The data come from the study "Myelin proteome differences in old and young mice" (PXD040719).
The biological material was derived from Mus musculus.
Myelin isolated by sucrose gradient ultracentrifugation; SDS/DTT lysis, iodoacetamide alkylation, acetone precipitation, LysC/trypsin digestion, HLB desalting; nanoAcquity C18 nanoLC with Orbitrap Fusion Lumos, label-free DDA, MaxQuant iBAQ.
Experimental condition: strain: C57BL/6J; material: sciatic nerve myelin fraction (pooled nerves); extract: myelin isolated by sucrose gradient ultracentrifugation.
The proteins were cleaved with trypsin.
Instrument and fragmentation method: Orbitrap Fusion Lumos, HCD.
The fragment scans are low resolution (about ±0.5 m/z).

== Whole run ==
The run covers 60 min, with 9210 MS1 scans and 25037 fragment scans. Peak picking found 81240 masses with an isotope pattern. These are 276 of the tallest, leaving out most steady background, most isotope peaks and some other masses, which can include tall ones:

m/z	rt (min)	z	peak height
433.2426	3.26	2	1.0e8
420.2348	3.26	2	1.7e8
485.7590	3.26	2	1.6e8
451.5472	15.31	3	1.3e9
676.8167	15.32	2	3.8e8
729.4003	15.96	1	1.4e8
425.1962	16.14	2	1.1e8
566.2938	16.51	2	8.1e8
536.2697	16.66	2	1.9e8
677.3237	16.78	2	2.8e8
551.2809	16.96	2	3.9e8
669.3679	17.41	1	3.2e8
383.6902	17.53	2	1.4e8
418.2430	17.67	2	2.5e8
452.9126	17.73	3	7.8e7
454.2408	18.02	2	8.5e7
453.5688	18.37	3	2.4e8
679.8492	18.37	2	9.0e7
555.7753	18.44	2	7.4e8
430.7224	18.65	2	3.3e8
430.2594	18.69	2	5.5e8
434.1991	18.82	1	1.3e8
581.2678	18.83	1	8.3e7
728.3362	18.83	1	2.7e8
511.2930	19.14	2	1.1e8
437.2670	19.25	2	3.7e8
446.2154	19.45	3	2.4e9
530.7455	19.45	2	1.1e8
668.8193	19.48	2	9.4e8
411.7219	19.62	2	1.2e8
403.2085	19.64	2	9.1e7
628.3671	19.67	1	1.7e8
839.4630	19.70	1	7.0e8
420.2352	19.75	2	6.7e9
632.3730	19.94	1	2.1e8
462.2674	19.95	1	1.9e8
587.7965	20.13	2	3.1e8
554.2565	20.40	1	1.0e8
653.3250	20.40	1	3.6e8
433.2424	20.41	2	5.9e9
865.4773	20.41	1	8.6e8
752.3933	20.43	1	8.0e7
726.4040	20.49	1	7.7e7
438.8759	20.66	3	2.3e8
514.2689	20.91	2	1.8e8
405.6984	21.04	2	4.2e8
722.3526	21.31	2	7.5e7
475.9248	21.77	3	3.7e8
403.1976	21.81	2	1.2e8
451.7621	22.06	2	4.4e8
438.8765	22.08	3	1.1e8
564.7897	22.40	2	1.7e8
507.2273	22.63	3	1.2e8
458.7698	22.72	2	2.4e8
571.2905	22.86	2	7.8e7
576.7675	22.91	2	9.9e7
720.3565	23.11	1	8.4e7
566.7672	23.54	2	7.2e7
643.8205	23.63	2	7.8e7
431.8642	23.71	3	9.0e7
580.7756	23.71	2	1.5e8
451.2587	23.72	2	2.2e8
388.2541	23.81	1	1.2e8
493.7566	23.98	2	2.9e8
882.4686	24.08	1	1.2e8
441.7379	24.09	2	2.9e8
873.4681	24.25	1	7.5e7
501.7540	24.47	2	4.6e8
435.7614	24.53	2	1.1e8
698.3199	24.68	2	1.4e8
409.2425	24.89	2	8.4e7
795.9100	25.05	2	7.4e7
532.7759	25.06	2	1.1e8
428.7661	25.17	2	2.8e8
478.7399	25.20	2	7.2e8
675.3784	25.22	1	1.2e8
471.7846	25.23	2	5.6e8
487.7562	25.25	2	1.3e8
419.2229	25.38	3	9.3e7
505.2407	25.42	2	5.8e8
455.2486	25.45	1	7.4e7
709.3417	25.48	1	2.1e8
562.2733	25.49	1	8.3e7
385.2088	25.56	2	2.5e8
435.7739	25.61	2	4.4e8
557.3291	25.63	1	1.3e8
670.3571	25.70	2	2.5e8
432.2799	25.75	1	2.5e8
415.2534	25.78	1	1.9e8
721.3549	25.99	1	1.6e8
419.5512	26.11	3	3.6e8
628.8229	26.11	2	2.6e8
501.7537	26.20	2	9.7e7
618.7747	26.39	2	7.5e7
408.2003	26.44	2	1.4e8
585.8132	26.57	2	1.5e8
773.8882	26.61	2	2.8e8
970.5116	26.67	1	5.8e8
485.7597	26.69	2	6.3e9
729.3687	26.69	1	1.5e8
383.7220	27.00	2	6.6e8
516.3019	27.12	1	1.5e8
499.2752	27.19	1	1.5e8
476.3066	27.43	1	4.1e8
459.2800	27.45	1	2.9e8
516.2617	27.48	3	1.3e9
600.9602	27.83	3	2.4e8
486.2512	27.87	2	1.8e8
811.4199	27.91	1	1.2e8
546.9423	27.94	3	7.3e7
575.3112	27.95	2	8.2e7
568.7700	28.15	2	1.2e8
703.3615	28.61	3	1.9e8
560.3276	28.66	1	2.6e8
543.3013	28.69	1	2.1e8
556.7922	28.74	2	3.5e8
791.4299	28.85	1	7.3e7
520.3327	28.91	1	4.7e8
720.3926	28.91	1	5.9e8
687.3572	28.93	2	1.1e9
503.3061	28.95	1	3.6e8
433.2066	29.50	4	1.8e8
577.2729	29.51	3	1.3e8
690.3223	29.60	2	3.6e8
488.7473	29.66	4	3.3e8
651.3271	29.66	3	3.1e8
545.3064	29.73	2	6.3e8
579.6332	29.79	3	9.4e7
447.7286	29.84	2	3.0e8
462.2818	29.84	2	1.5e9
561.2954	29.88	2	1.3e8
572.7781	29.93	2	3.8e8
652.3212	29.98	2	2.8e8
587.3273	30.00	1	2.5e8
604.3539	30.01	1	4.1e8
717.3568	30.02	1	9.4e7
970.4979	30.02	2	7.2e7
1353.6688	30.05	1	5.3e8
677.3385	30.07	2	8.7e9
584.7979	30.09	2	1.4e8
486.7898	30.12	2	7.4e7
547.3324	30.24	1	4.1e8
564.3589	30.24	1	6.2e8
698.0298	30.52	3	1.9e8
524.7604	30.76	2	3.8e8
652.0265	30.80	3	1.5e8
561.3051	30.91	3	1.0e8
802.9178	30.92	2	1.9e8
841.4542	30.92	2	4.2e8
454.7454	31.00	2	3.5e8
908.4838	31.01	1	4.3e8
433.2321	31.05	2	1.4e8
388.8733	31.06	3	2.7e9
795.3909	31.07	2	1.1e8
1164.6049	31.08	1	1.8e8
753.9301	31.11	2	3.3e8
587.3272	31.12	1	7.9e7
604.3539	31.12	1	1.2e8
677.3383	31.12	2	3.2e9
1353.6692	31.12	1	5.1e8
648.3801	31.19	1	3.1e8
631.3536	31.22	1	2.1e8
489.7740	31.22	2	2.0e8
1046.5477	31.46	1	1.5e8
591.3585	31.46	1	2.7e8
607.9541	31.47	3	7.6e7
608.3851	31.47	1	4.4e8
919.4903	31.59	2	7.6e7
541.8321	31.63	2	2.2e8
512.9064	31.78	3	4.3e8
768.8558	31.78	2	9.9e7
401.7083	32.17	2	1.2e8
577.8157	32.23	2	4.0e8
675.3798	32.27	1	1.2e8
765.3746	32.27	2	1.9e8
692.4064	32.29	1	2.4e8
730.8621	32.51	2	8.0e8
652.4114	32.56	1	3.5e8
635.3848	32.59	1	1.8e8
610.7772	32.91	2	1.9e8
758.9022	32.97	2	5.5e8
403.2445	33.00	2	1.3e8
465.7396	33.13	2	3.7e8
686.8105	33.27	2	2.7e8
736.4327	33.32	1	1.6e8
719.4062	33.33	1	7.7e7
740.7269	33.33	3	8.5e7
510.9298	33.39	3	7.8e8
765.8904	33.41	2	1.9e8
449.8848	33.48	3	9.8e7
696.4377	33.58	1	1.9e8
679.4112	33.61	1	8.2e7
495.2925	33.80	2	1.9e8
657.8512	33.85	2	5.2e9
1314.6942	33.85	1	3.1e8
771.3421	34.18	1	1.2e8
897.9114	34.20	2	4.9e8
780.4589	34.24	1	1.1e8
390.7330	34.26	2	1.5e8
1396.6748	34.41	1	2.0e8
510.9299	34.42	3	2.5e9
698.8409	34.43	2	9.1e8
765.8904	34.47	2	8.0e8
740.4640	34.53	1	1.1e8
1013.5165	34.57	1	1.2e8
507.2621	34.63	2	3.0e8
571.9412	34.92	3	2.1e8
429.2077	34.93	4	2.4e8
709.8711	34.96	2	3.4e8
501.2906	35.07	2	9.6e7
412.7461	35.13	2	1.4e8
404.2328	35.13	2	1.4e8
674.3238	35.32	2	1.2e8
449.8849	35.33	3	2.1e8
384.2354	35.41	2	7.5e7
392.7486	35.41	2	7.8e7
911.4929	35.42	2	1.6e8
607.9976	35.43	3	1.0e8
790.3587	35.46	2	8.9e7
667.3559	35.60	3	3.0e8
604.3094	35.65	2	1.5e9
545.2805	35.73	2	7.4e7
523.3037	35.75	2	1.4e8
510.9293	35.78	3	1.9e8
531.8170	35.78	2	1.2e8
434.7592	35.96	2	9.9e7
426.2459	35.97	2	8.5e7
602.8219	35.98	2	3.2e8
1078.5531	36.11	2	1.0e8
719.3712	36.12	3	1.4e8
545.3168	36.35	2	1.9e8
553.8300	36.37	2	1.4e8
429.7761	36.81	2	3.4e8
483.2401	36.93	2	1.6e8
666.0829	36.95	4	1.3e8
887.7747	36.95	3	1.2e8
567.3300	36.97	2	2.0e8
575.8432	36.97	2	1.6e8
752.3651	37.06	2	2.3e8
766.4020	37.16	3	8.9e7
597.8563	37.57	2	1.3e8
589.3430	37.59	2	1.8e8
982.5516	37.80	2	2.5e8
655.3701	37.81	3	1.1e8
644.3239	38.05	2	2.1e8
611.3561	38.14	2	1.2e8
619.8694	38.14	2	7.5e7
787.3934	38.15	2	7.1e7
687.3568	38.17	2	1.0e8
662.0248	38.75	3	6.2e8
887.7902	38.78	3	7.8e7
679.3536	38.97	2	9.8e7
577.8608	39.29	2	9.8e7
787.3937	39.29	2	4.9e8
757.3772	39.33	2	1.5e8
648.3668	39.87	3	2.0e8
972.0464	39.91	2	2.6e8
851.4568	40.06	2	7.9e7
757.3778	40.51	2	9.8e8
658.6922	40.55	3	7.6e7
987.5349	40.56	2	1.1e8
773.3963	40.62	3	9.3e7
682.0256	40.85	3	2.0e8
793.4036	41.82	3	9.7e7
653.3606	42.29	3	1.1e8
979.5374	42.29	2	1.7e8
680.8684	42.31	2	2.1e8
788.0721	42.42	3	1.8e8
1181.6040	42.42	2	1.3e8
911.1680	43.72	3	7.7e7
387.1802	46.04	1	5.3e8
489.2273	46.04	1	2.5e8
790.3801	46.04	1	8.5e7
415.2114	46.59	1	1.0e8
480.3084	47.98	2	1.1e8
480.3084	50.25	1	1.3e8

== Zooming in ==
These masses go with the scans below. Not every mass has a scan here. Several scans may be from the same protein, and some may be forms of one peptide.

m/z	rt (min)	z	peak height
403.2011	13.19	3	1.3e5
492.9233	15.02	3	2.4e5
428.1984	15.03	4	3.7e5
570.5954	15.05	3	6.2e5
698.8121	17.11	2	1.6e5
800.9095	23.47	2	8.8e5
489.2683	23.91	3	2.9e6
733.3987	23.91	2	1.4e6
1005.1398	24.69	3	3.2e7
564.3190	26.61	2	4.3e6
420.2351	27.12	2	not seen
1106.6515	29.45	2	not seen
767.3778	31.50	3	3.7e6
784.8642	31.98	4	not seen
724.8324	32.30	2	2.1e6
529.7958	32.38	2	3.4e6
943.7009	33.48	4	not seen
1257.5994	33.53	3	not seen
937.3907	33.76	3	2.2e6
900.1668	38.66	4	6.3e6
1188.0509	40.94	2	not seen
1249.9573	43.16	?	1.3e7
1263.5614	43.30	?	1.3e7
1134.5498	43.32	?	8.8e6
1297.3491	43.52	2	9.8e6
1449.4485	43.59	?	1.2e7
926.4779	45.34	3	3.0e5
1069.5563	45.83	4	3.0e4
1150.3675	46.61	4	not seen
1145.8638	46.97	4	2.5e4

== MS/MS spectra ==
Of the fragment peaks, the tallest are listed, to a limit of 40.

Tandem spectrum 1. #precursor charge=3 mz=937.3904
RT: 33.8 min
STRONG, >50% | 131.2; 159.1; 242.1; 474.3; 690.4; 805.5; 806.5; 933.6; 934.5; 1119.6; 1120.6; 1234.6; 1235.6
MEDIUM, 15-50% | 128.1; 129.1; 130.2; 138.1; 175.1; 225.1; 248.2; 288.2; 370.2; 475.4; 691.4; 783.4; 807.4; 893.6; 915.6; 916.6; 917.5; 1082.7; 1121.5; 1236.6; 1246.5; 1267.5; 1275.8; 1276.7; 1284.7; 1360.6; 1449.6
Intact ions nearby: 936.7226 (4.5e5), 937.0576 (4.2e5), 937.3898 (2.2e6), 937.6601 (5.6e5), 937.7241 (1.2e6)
Candidate: LQQEFHCCGSNNSQDWQDSEWIR
Est. probability: 0.99
Ion assignments:
159.1: imm W
175.1: y1
225.1: b2-NH3
242.1: b2
288.2: y2
370.2: b3
474.3: y3
475.4: y3 13C
690.4: y5
691.4: y5 13C
783.4: b6
805.5: y6
806.5: y6 13C
933.6: y7
934.5: y7 13C
1119.6: y8
1120.6: y8 13C
1234.6: y9
1449.6: y11

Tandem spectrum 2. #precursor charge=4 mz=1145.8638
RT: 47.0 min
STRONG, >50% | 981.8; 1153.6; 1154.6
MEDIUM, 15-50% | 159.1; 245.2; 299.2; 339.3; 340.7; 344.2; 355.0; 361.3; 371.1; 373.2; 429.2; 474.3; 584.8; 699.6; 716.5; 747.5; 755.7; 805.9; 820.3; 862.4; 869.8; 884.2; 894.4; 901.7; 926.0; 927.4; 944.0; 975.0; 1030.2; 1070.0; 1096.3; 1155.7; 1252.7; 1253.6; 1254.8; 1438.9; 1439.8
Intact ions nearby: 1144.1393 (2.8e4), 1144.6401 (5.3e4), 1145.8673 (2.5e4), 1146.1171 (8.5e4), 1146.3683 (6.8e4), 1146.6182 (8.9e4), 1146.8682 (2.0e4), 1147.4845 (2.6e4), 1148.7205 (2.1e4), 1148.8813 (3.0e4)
Candidate: MLVILAFIIVFHIVSTALLFISTIDNAWWVGDSFSADLWR
Est. probability: 0.90
Ion assignments:
159.1: imm W
245.2: b2
344.2: b3
361.3: y2
474.3: y3
699.6: b12²⁺
747.5: y6
805.9: b14²⁺
894.4: y7
901.7: b8
981.8: y8
1070.0: y18²⁺
1096.3: y9
1153.6: y10
1154.6: y10 13C
1252.7: y11
1438.9: y12
1439.8: y12 13C

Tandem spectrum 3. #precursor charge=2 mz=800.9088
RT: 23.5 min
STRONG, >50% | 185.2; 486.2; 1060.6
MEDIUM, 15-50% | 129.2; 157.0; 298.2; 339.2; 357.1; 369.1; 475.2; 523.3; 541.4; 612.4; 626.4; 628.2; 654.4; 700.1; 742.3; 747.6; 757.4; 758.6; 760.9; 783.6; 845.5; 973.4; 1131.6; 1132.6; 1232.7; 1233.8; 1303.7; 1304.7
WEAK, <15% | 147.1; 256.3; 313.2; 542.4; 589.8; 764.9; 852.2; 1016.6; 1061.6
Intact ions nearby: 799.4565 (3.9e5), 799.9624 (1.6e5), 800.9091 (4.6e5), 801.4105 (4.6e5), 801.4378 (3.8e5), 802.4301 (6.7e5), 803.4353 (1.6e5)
Candidate: ALLATASQCQQPAGNK
Est. probability: 0.99
Ion assignments:
129.2: y1-H2O
147.1: y1
157.0: a2
185.2: b2
298.2: b3
369.1: b4
486.2: y5
523.3: b6-H2O
541.4: b6
628.2: b7
700.1: y14-H2O²⁺
742.3: y7
845.5: y8
973.4: y9
1060.6: y10
1061.6: y10 13C
1131.6: y11
1132.6: y11 13C
1232.7: y12
1233.8: y12 13C
1303.7: y13

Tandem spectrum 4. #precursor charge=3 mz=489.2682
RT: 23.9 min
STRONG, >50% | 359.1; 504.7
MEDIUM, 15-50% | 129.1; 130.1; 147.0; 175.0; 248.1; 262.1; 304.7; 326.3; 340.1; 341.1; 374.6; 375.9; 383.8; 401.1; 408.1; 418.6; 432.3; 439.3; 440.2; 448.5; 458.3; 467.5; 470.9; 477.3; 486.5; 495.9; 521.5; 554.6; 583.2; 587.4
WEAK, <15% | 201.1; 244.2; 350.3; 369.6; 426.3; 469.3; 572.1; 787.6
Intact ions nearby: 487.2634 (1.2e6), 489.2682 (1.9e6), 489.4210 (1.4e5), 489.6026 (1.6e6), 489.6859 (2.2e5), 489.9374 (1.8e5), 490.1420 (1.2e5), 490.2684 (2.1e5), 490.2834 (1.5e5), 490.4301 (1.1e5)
Candidate: SKELEEGKAAYLK
Est. probability: 0.90
Ion assignments:
129.1: y1-H2O
130.1: y1-NH3
147.0: y1
359.1: b6²⁺
374.6: y10³⁺
375.9: y7²⁺
458.3: b4
477.3: y4-NH3
486.5: b9²⁺
504.7: y9²⁺
587.4: b5

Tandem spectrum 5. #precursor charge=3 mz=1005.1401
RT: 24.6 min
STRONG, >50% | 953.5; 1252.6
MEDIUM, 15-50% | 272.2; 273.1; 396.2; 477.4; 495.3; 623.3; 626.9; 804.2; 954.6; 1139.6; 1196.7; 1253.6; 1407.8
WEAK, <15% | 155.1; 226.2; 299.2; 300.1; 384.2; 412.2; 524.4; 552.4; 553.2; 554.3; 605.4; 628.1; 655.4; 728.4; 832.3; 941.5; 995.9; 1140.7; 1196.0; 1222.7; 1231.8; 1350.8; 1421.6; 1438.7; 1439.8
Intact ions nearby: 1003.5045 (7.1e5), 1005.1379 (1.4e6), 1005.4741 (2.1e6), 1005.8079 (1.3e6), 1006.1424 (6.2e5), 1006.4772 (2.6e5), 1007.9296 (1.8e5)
Candidate: none found

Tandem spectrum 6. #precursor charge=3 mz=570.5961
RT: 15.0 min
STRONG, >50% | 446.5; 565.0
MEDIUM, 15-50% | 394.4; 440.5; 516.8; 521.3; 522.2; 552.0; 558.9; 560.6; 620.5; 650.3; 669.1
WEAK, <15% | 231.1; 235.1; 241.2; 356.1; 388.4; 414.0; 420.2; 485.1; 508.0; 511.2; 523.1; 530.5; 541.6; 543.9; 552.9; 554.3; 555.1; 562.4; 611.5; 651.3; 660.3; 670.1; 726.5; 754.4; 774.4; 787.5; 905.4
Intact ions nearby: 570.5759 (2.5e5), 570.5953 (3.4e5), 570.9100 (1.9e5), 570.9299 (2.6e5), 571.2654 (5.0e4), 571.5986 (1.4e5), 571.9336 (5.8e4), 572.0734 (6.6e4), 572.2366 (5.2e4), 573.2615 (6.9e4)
Candidate: EEDPHTTLHETASSR
Est. probability: 0.99
Ion assignments:
231.1: a2
241.2: b2-H2O
356.1: b3-H2O
394.4: y7²⁺
414.0: y11³⁺
420.2: y4
446.5: y12³⁺
521.3: y5
552.0: y10²⁺
565.0: precursor-H2O³⁺
611.5: y11-H2O²⁺
620.5: y11²⁺
650.3: y6
651.3: y6 13C
669.1: y12²⁺
726.5: y13²⁺
787.5: y7
905.4: b8-H2O

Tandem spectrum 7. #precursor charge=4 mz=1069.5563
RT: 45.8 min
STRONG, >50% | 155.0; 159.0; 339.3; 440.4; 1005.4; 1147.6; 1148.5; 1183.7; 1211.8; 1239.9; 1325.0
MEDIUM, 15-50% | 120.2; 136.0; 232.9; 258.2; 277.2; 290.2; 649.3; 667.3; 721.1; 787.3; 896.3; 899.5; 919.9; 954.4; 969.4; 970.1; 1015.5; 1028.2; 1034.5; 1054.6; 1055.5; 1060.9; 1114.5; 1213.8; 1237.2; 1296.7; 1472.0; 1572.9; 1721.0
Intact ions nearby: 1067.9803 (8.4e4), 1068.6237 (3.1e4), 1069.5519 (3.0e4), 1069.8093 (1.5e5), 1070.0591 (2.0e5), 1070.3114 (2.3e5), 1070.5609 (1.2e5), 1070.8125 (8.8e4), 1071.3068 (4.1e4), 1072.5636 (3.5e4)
Candidate: LYYLLQEGSYGYSFILAWVAFAFTFISGLMYMILRK
Est. probability: 0.90
Ion assignments:
120.2: imm F
136.0: imm Y
159.0: imm W
277.2: b2
440.4: b3
787.3: y13²⁺
896.3: y15²⁺
899.5: b15²⁺
954.4: y7
1005.4: y17²⁺
1054.6: y18²⁺
1147.6: y19²⁺
1211.8: y10
1239.9: y21²⁺
1296.7: y22²⁺
1325.0: y11
1472.0: y12
1572.9: y13

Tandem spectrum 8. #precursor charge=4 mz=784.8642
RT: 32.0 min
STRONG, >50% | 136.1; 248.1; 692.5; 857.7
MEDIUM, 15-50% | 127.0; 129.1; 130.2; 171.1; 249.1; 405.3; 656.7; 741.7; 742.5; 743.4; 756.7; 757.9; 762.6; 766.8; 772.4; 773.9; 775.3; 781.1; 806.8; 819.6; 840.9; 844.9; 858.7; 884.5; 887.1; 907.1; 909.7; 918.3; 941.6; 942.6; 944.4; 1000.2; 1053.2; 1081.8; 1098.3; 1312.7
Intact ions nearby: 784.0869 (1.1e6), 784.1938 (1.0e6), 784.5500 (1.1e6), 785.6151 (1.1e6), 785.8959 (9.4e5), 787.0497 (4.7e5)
Candidate: LYQLSPADSGEYVCQVAGSSHPEHEASFK
Est. probability: 0.90
Ion assignments:
129.1: y1-H2O
136.1: imm Y
405.3: b3
656.7: y12²⁺
692.5: y13²⁺
741.7: y14²⁺
844.9: y24³⁺
857.7: y16²⁺
907.1: y17²⁺
941.6: b18²⁺
944.4: y8
1053.2: y19²⁺
1081.8: y20²⁺
1312.7: y12

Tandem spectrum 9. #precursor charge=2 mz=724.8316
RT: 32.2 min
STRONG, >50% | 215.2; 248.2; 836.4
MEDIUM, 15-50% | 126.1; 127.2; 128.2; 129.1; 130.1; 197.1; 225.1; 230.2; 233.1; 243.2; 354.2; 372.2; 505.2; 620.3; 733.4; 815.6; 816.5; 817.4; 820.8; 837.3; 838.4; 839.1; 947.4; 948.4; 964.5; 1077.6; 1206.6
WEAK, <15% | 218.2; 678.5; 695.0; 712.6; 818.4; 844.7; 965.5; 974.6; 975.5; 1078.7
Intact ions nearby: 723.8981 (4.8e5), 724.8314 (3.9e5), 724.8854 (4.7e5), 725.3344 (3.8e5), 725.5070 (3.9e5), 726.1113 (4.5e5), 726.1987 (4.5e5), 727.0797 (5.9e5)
Candidate: ELELQCLDGDDAK
Est. probability: 0.99
Ion assignments:
129.1: y1-H2O
215.2: a2
218.2: y2
225.1: b2-H2O
243.2: b2
354.2: b3-H2O
372.2: b3
505.2: y5
620.3: y6
733.4: y7
836.4: y8
837.3: y8 13C
947.4: y9-NH3
948.4: y9-NH3 13C
964.5: y9
965.5: y9 13C
1077.6: y10
1078.7: y10 13C
1206.6: y11

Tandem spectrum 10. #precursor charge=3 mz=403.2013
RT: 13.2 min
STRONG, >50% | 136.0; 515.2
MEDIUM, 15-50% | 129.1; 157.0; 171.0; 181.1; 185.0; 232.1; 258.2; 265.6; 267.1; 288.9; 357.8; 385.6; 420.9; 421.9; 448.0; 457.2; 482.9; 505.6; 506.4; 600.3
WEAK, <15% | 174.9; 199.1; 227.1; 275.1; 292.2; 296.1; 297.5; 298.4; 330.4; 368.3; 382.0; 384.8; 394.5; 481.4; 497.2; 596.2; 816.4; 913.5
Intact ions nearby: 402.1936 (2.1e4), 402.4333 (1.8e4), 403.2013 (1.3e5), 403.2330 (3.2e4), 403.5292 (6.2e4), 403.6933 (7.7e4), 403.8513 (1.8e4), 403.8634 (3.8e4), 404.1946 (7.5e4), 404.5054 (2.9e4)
Candidate: GRGPIMVNSNY
Est. probability: 0.98
Ion assignments:
136.0: imm Y
232.1: b5-H2O²⁺
296.1: y2
368.3: b4
448.0: b9-H2O²⁺
457.2: b9²⁺
481.4: b5
497.2: y4
596.2: y5

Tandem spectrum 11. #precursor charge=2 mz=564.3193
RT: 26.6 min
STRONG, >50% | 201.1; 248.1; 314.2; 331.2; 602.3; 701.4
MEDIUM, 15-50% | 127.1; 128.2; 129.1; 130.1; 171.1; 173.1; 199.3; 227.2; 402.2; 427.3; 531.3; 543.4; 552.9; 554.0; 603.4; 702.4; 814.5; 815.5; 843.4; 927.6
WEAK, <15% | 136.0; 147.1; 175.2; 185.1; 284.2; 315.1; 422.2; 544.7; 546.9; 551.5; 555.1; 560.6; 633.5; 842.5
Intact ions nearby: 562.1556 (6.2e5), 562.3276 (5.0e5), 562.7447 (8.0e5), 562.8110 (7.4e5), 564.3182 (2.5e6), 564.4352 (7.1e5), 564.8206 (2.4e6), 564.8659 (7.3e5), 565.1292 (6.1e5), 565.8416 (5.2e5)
Candidate: AELLVAEAPSK
Est. probability: 0.99
Ion assignments:
129.1: y1-H2O
147.1: y1
173.1: a2
201.1: b2
314.2: b3
331.2: y3
402.2: y4
427.3: b4
531.3: y5
602.3: y6
603.4: y6 13C
701.4: y7
702.4: y7 13C
814.5: y8
815.5: y8 13C
927.6: y9

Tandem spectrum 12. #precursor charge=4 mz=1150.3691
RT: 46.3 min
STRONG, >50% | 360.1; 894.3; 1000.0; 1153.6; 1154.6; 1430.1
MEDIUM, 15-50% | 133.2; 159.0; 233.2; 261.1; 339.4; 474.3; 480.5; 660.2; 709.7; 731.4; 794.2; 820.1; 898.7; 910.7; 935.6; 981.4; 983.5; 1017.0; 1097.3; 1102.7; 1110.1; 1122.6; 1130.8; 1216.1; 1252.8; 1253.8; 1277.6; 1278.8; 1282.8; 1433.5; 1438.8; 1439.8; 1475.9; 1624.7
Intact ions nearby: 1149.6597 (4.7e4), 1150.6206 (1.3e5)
Candidate: M[Oxidation]LVILAFIIVFHIVSTALLFISTIDNAWWVGDSFSADLWR selected as M+2
Est. probability: 0.90
Ion assignments:
159.0: imm W
233.2: a2
261.1: b2
360.1: b3
474.3: y3
660.2: y5
894.3: y7
898.7: b16-H2O²⁺
981.4: y8
1000.0: b18²⁺
1153.6: y10
1154.6: y10 13C
1252.8: y11
1438.8: y12
1624.7: y13

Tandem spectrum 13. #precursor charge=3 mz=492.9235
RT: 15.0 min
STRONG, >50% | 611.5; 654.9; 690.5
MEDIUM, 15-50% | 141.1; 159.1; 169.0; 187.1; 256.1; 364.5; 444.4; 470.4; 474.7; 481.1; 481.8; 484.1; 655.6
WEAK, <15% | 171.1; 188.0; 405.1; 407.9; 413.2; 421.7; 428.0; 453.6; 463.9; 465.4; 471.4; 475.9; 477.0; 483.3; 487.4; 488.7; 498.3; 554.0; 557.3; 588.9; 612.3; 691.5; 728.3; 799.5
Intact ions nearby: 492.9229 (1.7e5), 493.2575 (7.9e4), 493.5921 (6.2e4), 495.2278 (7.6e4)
Candidate: PASPESTPRPGQPR
Est. probability: 0.80
Competing matches: other [0.20]
Ion assignments:
169.0: b2
256.1: b3
407.9: y11³⁺
481.8: b5
498.3: y9²⁺
611.5: y11²⁺
654.9: y12²⁺
690.5: y13²⁺

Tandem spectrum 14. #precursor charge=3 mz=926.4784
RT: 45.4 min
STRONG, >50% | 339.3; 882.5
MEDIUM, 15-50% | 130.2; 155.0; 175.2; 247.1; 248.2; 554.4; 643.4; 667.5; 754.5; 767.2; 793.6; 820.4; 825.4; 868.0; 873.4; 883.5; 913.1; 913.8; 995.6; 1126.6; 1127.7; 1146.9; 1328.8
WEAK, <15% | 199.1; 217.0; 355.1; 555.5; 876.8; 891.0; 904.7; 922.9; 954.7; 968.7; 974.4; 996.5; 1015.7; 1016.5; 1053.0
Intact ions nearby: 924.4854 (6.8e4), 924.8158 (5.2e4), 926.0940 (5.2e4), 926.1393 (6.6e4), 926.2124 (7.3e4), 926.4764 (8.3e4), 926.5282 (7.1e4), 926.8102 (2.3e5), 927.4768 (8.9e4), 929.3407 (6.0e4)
Candidate: FVLTSIIQLMSCLCVMIGASIYTDR
Est. probability: 0.99
Ion assignments:
175.2: y1
247.1: b2
554.4: y4
643.4: b6-H2O
667.5: y5
754.5: y6
825.4: y7
882.5: y8
883.5: y8 13C
995.6: y9
996.5: y9 13C
1015.7: b9
1126.6: y10
1127.7: y10 13C
1146.9: b10
1328.8: y12

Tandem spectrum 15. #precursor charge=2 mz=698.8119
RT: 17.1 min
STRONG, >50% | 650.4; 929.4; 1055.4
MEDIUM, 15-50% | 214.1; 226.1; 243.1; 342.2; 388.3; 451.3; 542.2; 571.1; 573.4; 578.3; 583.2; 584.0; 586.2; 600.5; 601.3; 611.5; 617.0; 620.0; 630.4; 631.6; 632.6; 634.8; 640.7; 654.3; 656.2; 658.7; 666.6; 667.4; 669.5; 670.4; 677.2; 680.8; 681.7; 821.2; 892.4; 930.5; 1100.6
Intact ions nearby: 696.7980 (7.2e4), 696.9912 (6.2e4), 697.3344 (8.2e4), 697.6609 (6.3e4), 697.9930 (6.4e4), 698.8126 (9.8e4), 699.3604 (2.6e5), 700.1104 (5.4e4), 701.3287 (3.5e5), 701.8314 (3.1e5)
Candidate: VNQYANECAQEK
Est. probability: 0.90
Ion assignments:
214.1: b2
342.2: b3
578.3: y5
821.2: y7
892.4: y8
1055.4: y9

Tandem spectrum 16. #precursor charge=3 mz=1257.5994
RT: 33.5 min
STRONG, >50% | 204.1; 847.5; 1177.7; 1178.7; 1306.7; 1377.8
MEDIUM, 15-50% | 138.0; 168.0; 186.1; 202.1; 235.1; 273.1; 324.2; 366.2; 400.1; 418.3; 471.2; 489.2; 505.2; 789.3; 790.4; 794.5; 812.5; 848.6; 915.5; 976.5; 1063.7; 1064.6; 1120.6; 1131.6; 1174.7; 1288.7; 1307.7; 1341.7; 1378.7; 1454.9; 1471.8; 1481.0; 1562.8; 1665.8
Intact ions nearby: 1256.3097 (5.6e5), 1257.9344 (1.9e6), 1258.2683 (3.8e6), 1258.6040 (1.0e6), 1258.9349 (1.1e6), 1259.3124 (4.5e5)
Candidate: SGGASEPLLPHQPSLETQLYCGQAEGGSEGPSTSGTLK
Est. probability: 0.99
Ion assignments:
202.1: b3
273.1: b4
418.3: y4
471.2: b6-H2O
489.2: b6
505.2: y5
790.4: y8
794.5: b9-H2O
812.5: b9
847.5: y9
848.6: y9 13C
976.5: y10
1063.7: y11
1064.6: y11 13C
1120.6: y12
1174.7: b12
1177.7: y13
1178.7: y13 13C
1288.7: y14-H2O or b25-H2O²⁺
1306.7: y14
1307.7: y14 13C
1341.7: b14-NH3
1377.8: y15
1378.7: y15 13C
1471.8: b15
1562.8: y17
1665.8: y18

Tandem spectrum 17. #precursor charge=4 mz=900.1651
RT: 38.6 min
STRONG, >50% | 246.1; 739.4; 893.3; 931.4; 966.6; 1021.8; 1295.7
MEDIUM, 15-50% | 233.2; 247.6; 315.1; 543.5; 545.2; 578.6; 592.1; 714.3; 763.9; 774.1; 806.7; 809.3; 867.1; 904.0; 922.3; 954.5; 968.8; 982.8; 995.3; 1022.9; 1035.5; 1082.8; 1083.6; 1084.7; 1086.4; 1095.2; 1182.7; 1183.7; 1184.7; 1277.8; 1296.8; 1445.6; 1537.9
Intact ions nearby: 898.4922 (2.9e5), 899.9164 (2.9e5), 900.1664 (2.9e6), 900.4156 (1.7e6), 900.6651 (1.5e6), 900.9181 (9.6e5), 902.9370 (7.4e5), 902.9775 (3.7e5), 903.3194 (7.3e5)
Candidate: FLSEHPGGEEVLLEQAGADATESFEDVGHSPDAR selected as M+1
Est. probability: 0.90
Ion assignments:
233.2: a2
246.1: y2
545.2: y5
592.1: b11²⁺
739.4: y7
774.1: y14²⁺
809.3: y15²⁺
867.1: y16²⁺
954.5: b9
966.6: y19²⁺
995.3: y29³⁺
1082.8: y10
1086.4: y21-H2O²⁺ or y21-NH3²⁺
1095.2: y21²⁺
1182.7: b11
1277.8: b12-H2O
1295.7: b12
1296.8: b12 13C
1445.6: y13
1537.9: b14

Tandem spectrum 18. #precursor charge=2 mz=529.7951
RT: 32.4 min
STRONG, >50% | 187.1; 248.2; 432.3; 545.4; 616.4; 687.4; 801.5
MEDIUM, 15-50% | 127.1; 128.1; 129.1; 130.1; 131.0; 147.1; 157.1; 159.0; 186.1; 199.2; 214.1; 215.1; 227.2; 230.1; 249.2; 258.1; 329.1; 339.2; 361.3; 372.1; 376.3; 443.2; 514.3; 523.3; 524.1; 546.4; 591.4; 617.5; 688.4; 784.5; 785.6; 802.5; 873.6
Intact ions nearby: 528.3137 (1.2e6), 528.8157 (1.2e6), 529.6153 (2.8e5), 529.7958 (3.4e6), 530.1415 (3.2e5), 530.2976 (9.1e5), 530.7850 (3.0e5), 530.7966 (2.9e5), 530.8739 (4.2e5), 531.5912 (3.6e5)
Candidate: EIEAAIERK
Est. probability: 0.99
Ion assignments:
129.1: y1-H2O
147.1: y1
372.1: b3
432.3: y3
443.2: b4
514.3: b5
545.4: y4
546.4: y4 13C
616.4: y5
617.5: y5 13C
687.4: y6
688.4: y6 13C

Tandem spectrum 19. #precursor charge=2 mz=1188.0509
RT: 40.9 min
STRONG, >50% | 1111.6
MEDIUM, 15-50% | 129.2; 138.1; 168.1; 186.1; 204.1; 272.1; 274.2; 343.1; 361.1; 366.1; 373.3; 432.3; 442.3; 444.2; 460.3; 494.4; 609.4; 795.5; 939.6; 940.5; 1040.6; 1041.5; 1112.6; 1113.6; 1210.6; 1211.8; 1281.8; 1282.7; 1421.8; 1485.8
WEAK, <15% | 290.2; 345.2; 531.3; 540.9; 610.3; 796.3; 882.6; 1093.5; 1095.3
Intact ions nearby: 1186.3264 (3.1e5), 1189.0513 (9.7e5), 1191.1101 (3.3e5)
Candidate: VSCLGVTDDGM[Oxidation]AVATGSWDSFLK
Est. probability: 0.99
Ion assignments:
129.2: y1-H2O
272.1: b3-H2O
290.2: b3
432.3: a5
442.3: b5-H2O
460.3: b5
494.4: y4
531.3: a6
609.4: y5
795.5: y6
796.3: y6 13C
882.6: y7
939.6: y8
940.5: y8 13C
1040.6: y9
1041.5: y9 13C
1093.5: y10-H2O
1095.3: y21²⁺
1111.6: y10
1112.6: y10 13C
1210.6: y11
1211.8: y11 13C
1281.8: y12
1282.7: y12 13C
1485.8: y14

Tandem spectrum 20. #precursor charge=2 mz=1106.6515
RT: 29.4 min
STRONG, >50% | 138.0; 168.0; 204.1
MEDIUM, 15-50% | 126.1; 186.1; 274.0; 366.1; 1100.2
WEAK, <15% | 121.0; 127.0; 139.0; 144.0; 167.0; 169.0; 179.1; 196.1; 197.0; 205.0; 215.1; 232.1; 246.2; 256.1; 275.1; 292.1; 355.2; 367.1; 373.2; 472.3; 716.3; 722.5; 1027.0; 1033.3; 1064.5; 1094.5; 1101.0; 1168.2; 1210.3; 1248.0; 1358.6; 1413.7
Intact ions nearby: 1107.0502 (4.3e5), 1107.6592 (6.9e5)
Candidate: none found

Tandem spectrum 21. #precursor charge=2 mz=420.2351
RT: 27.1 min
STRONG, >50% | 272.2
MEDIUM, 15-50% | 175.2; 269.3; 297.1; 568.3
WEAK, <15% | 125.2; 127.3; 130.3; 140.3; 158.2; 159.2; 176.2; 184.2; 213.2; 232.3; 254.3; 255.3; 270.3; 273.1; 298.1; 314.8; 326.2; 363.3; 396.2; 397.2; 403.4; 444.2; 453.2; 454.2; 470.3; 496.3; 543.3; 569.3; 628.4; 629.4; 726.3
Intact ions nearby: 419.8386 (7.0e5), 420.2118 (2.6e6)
Candidate: LDPELPR
Est. probability: 0.50
Competing matches: LPELDPR [0.05]; other [0.45]
The fragments do not clearly separate these candidates.
Ion assignments (best match):
175.2: y1
254.3: y2-H2O
255.3: y2-NH3
272.2: y2
297.1: y5-H2O²⁺
496.3: y4-H2O
568.3: b5
569.3: b5 13C

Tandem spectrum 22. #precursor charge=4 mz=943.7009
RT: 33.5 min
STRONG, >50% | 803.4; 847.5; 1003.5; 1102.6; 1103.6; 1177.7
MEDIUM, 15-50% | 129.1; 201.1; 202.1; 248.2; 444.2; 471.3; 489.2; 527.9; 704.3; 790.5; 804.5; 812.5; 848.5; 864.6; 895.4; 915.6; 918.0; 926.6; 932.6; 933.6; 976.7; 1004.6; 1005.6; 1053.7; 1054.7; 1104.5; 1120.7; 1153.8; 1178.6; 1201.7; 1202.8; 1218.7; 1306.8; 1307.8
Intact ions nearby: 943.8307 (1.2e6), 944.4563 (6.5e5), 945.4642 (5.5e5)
Candidate: SGGASEPLLPHQPSLETQLYCGQAEGGSEGPSTSGTLK selected as M+1
Est. probability: 0.90
Ion assignments:
129.1: y1-H2O
202.1: b3
471.3: b6-H2O
489.2: b6
790.5: y8
812.5: b9
847.5: y9
848.5: y9 13C
976.7: y10
1053.7: b20²⁺
1120.7: y12
1177.7: y13
1178.6: y13 13C
1306.8: y14
1307.8: y14 13C

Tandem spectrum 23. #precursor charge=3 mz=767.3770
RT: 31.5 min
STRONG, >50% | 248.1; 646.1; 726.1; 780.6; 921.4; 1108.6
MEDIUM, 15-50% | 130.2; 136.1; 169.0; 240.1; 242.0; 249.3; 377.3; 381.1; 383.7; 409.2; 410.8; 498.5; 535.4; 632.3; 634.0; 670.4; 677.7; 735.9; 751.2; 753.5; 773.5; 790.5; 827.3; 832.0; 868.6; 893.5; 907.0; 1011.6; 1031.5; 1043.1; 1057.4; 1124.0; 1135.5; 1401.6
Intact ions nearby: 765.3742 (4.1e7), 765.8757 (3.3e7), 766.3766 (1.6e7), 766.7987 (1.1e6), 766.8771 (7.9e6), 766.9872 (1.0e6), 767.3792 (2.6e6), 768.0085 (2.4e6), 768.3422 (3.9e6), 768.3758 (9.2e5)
Candidate: no confident match

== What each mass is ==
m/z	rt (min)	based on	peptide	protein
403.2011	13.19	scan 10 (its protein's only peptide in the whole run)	GRGPIMVNSNY	Cpt1a (rests on one peptide)
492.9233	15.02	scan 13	PASPESTPRPGQPR (uncertain)	Plin1, if the peptide is right
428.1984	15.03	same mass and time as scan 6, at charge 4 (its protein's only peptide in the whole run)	EEDPHTTLHETASSR	Plpp1 (rests on one peptide)
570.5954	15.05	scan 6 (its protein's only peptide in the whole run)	EEDPHTTLHETASSR	Plpp1 (rests on one peptide)
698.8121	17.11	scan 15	VNQYANECAQEK	Spta1
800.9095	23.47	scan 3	ALLATASQCQQPAGNK	Cap1
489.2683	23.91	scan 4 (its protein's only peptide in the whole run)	SKELEEGKAAYLK	Ncam2 (rests on one peptide)
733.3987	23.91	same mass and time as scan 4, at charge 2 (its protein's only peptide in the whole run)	SKELEEGKAAYLK	Ncam2 (rests on one peptide)
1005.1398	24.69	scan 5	unlabelled	-
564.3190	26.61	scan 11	AELLVAEAPSK	Hspg2
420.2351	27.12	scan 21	LDPELPR (uncertain)	-
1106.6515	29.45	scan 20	unlabelled	-
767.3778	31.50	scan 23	unlabelled	-
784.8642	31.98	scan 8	LYQLSPADSGEYVCQVAGSSHPEHEASFK	Hspg2
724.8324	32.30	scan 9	ELELQCLDGDDAK	Slc4a1
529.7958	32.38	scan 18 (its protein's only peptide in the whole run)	EIEAAIERK	Relb (rests on one peptide)
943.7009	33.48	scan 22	SGGASEPLLPHQPSLETQLYCGQAEGGSEGPSTSGTLK selected as M+1	Slc4a1
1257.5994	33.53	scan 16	SGGASEPLLPHQPSLETQLYCGQAEGGSEGPSTSGTLK	Slc4a1
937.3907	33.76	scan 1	LQQEFHCCGSNNSQDWQDSEWIR	Cd151
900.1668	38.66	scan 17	FLSEHPGGEEVLLEQAGADATESFEDVGHSPDAR selected as M+1	Cyb5b
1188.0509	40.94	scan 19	VSCLGVTDDGM[Oxidation]AVATGSWDSFLK	Gnb2 (or a close relative)
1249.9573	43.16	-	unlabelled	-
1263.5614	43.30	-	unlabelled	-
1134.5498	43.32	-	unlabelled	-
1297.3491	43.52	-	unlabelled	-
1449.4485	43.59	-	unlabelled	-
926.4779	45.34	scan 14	FVLTSIIQLMSCLCVMIGASIYTDR	Emp2
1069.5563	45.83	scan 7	LYYLLQEGSYGYSFILAWVAFAFTFISGLMYMILRK	Emp2
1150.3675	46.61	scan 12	M[Oxidation]LVILAFIIVFHIVSTALLFISTIDNAWWVGDSFSADLWR selected as M+2	Emp2
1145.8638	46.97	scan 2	MLVILAFIIVFHIVSTALLFISTIDNAWWVGDSFSADLWR	Emp2

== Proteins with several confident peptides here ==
- Scans 2, 7, 12 and 14: 3 peptides of Epithelial membrane protein 2 (Emp2, O88662). These scans cover residues 1-40, 100-124 and 135-170 of its 172 residues.
- Scans 8 and 11: 2 peptides of Basement membrane-specific heparan sulfate proteoglycan core protein (Hspg2, Q05793). These scans cover residues 1758-1768 and 2300-2328 of its 3707 residues.
- Scans 9, 16 and 22: 2 peptides of Band 3 anion transport protein (Slc4a1, P04919). These scans cover residues 195-232 and 898-910 of its 929 residues.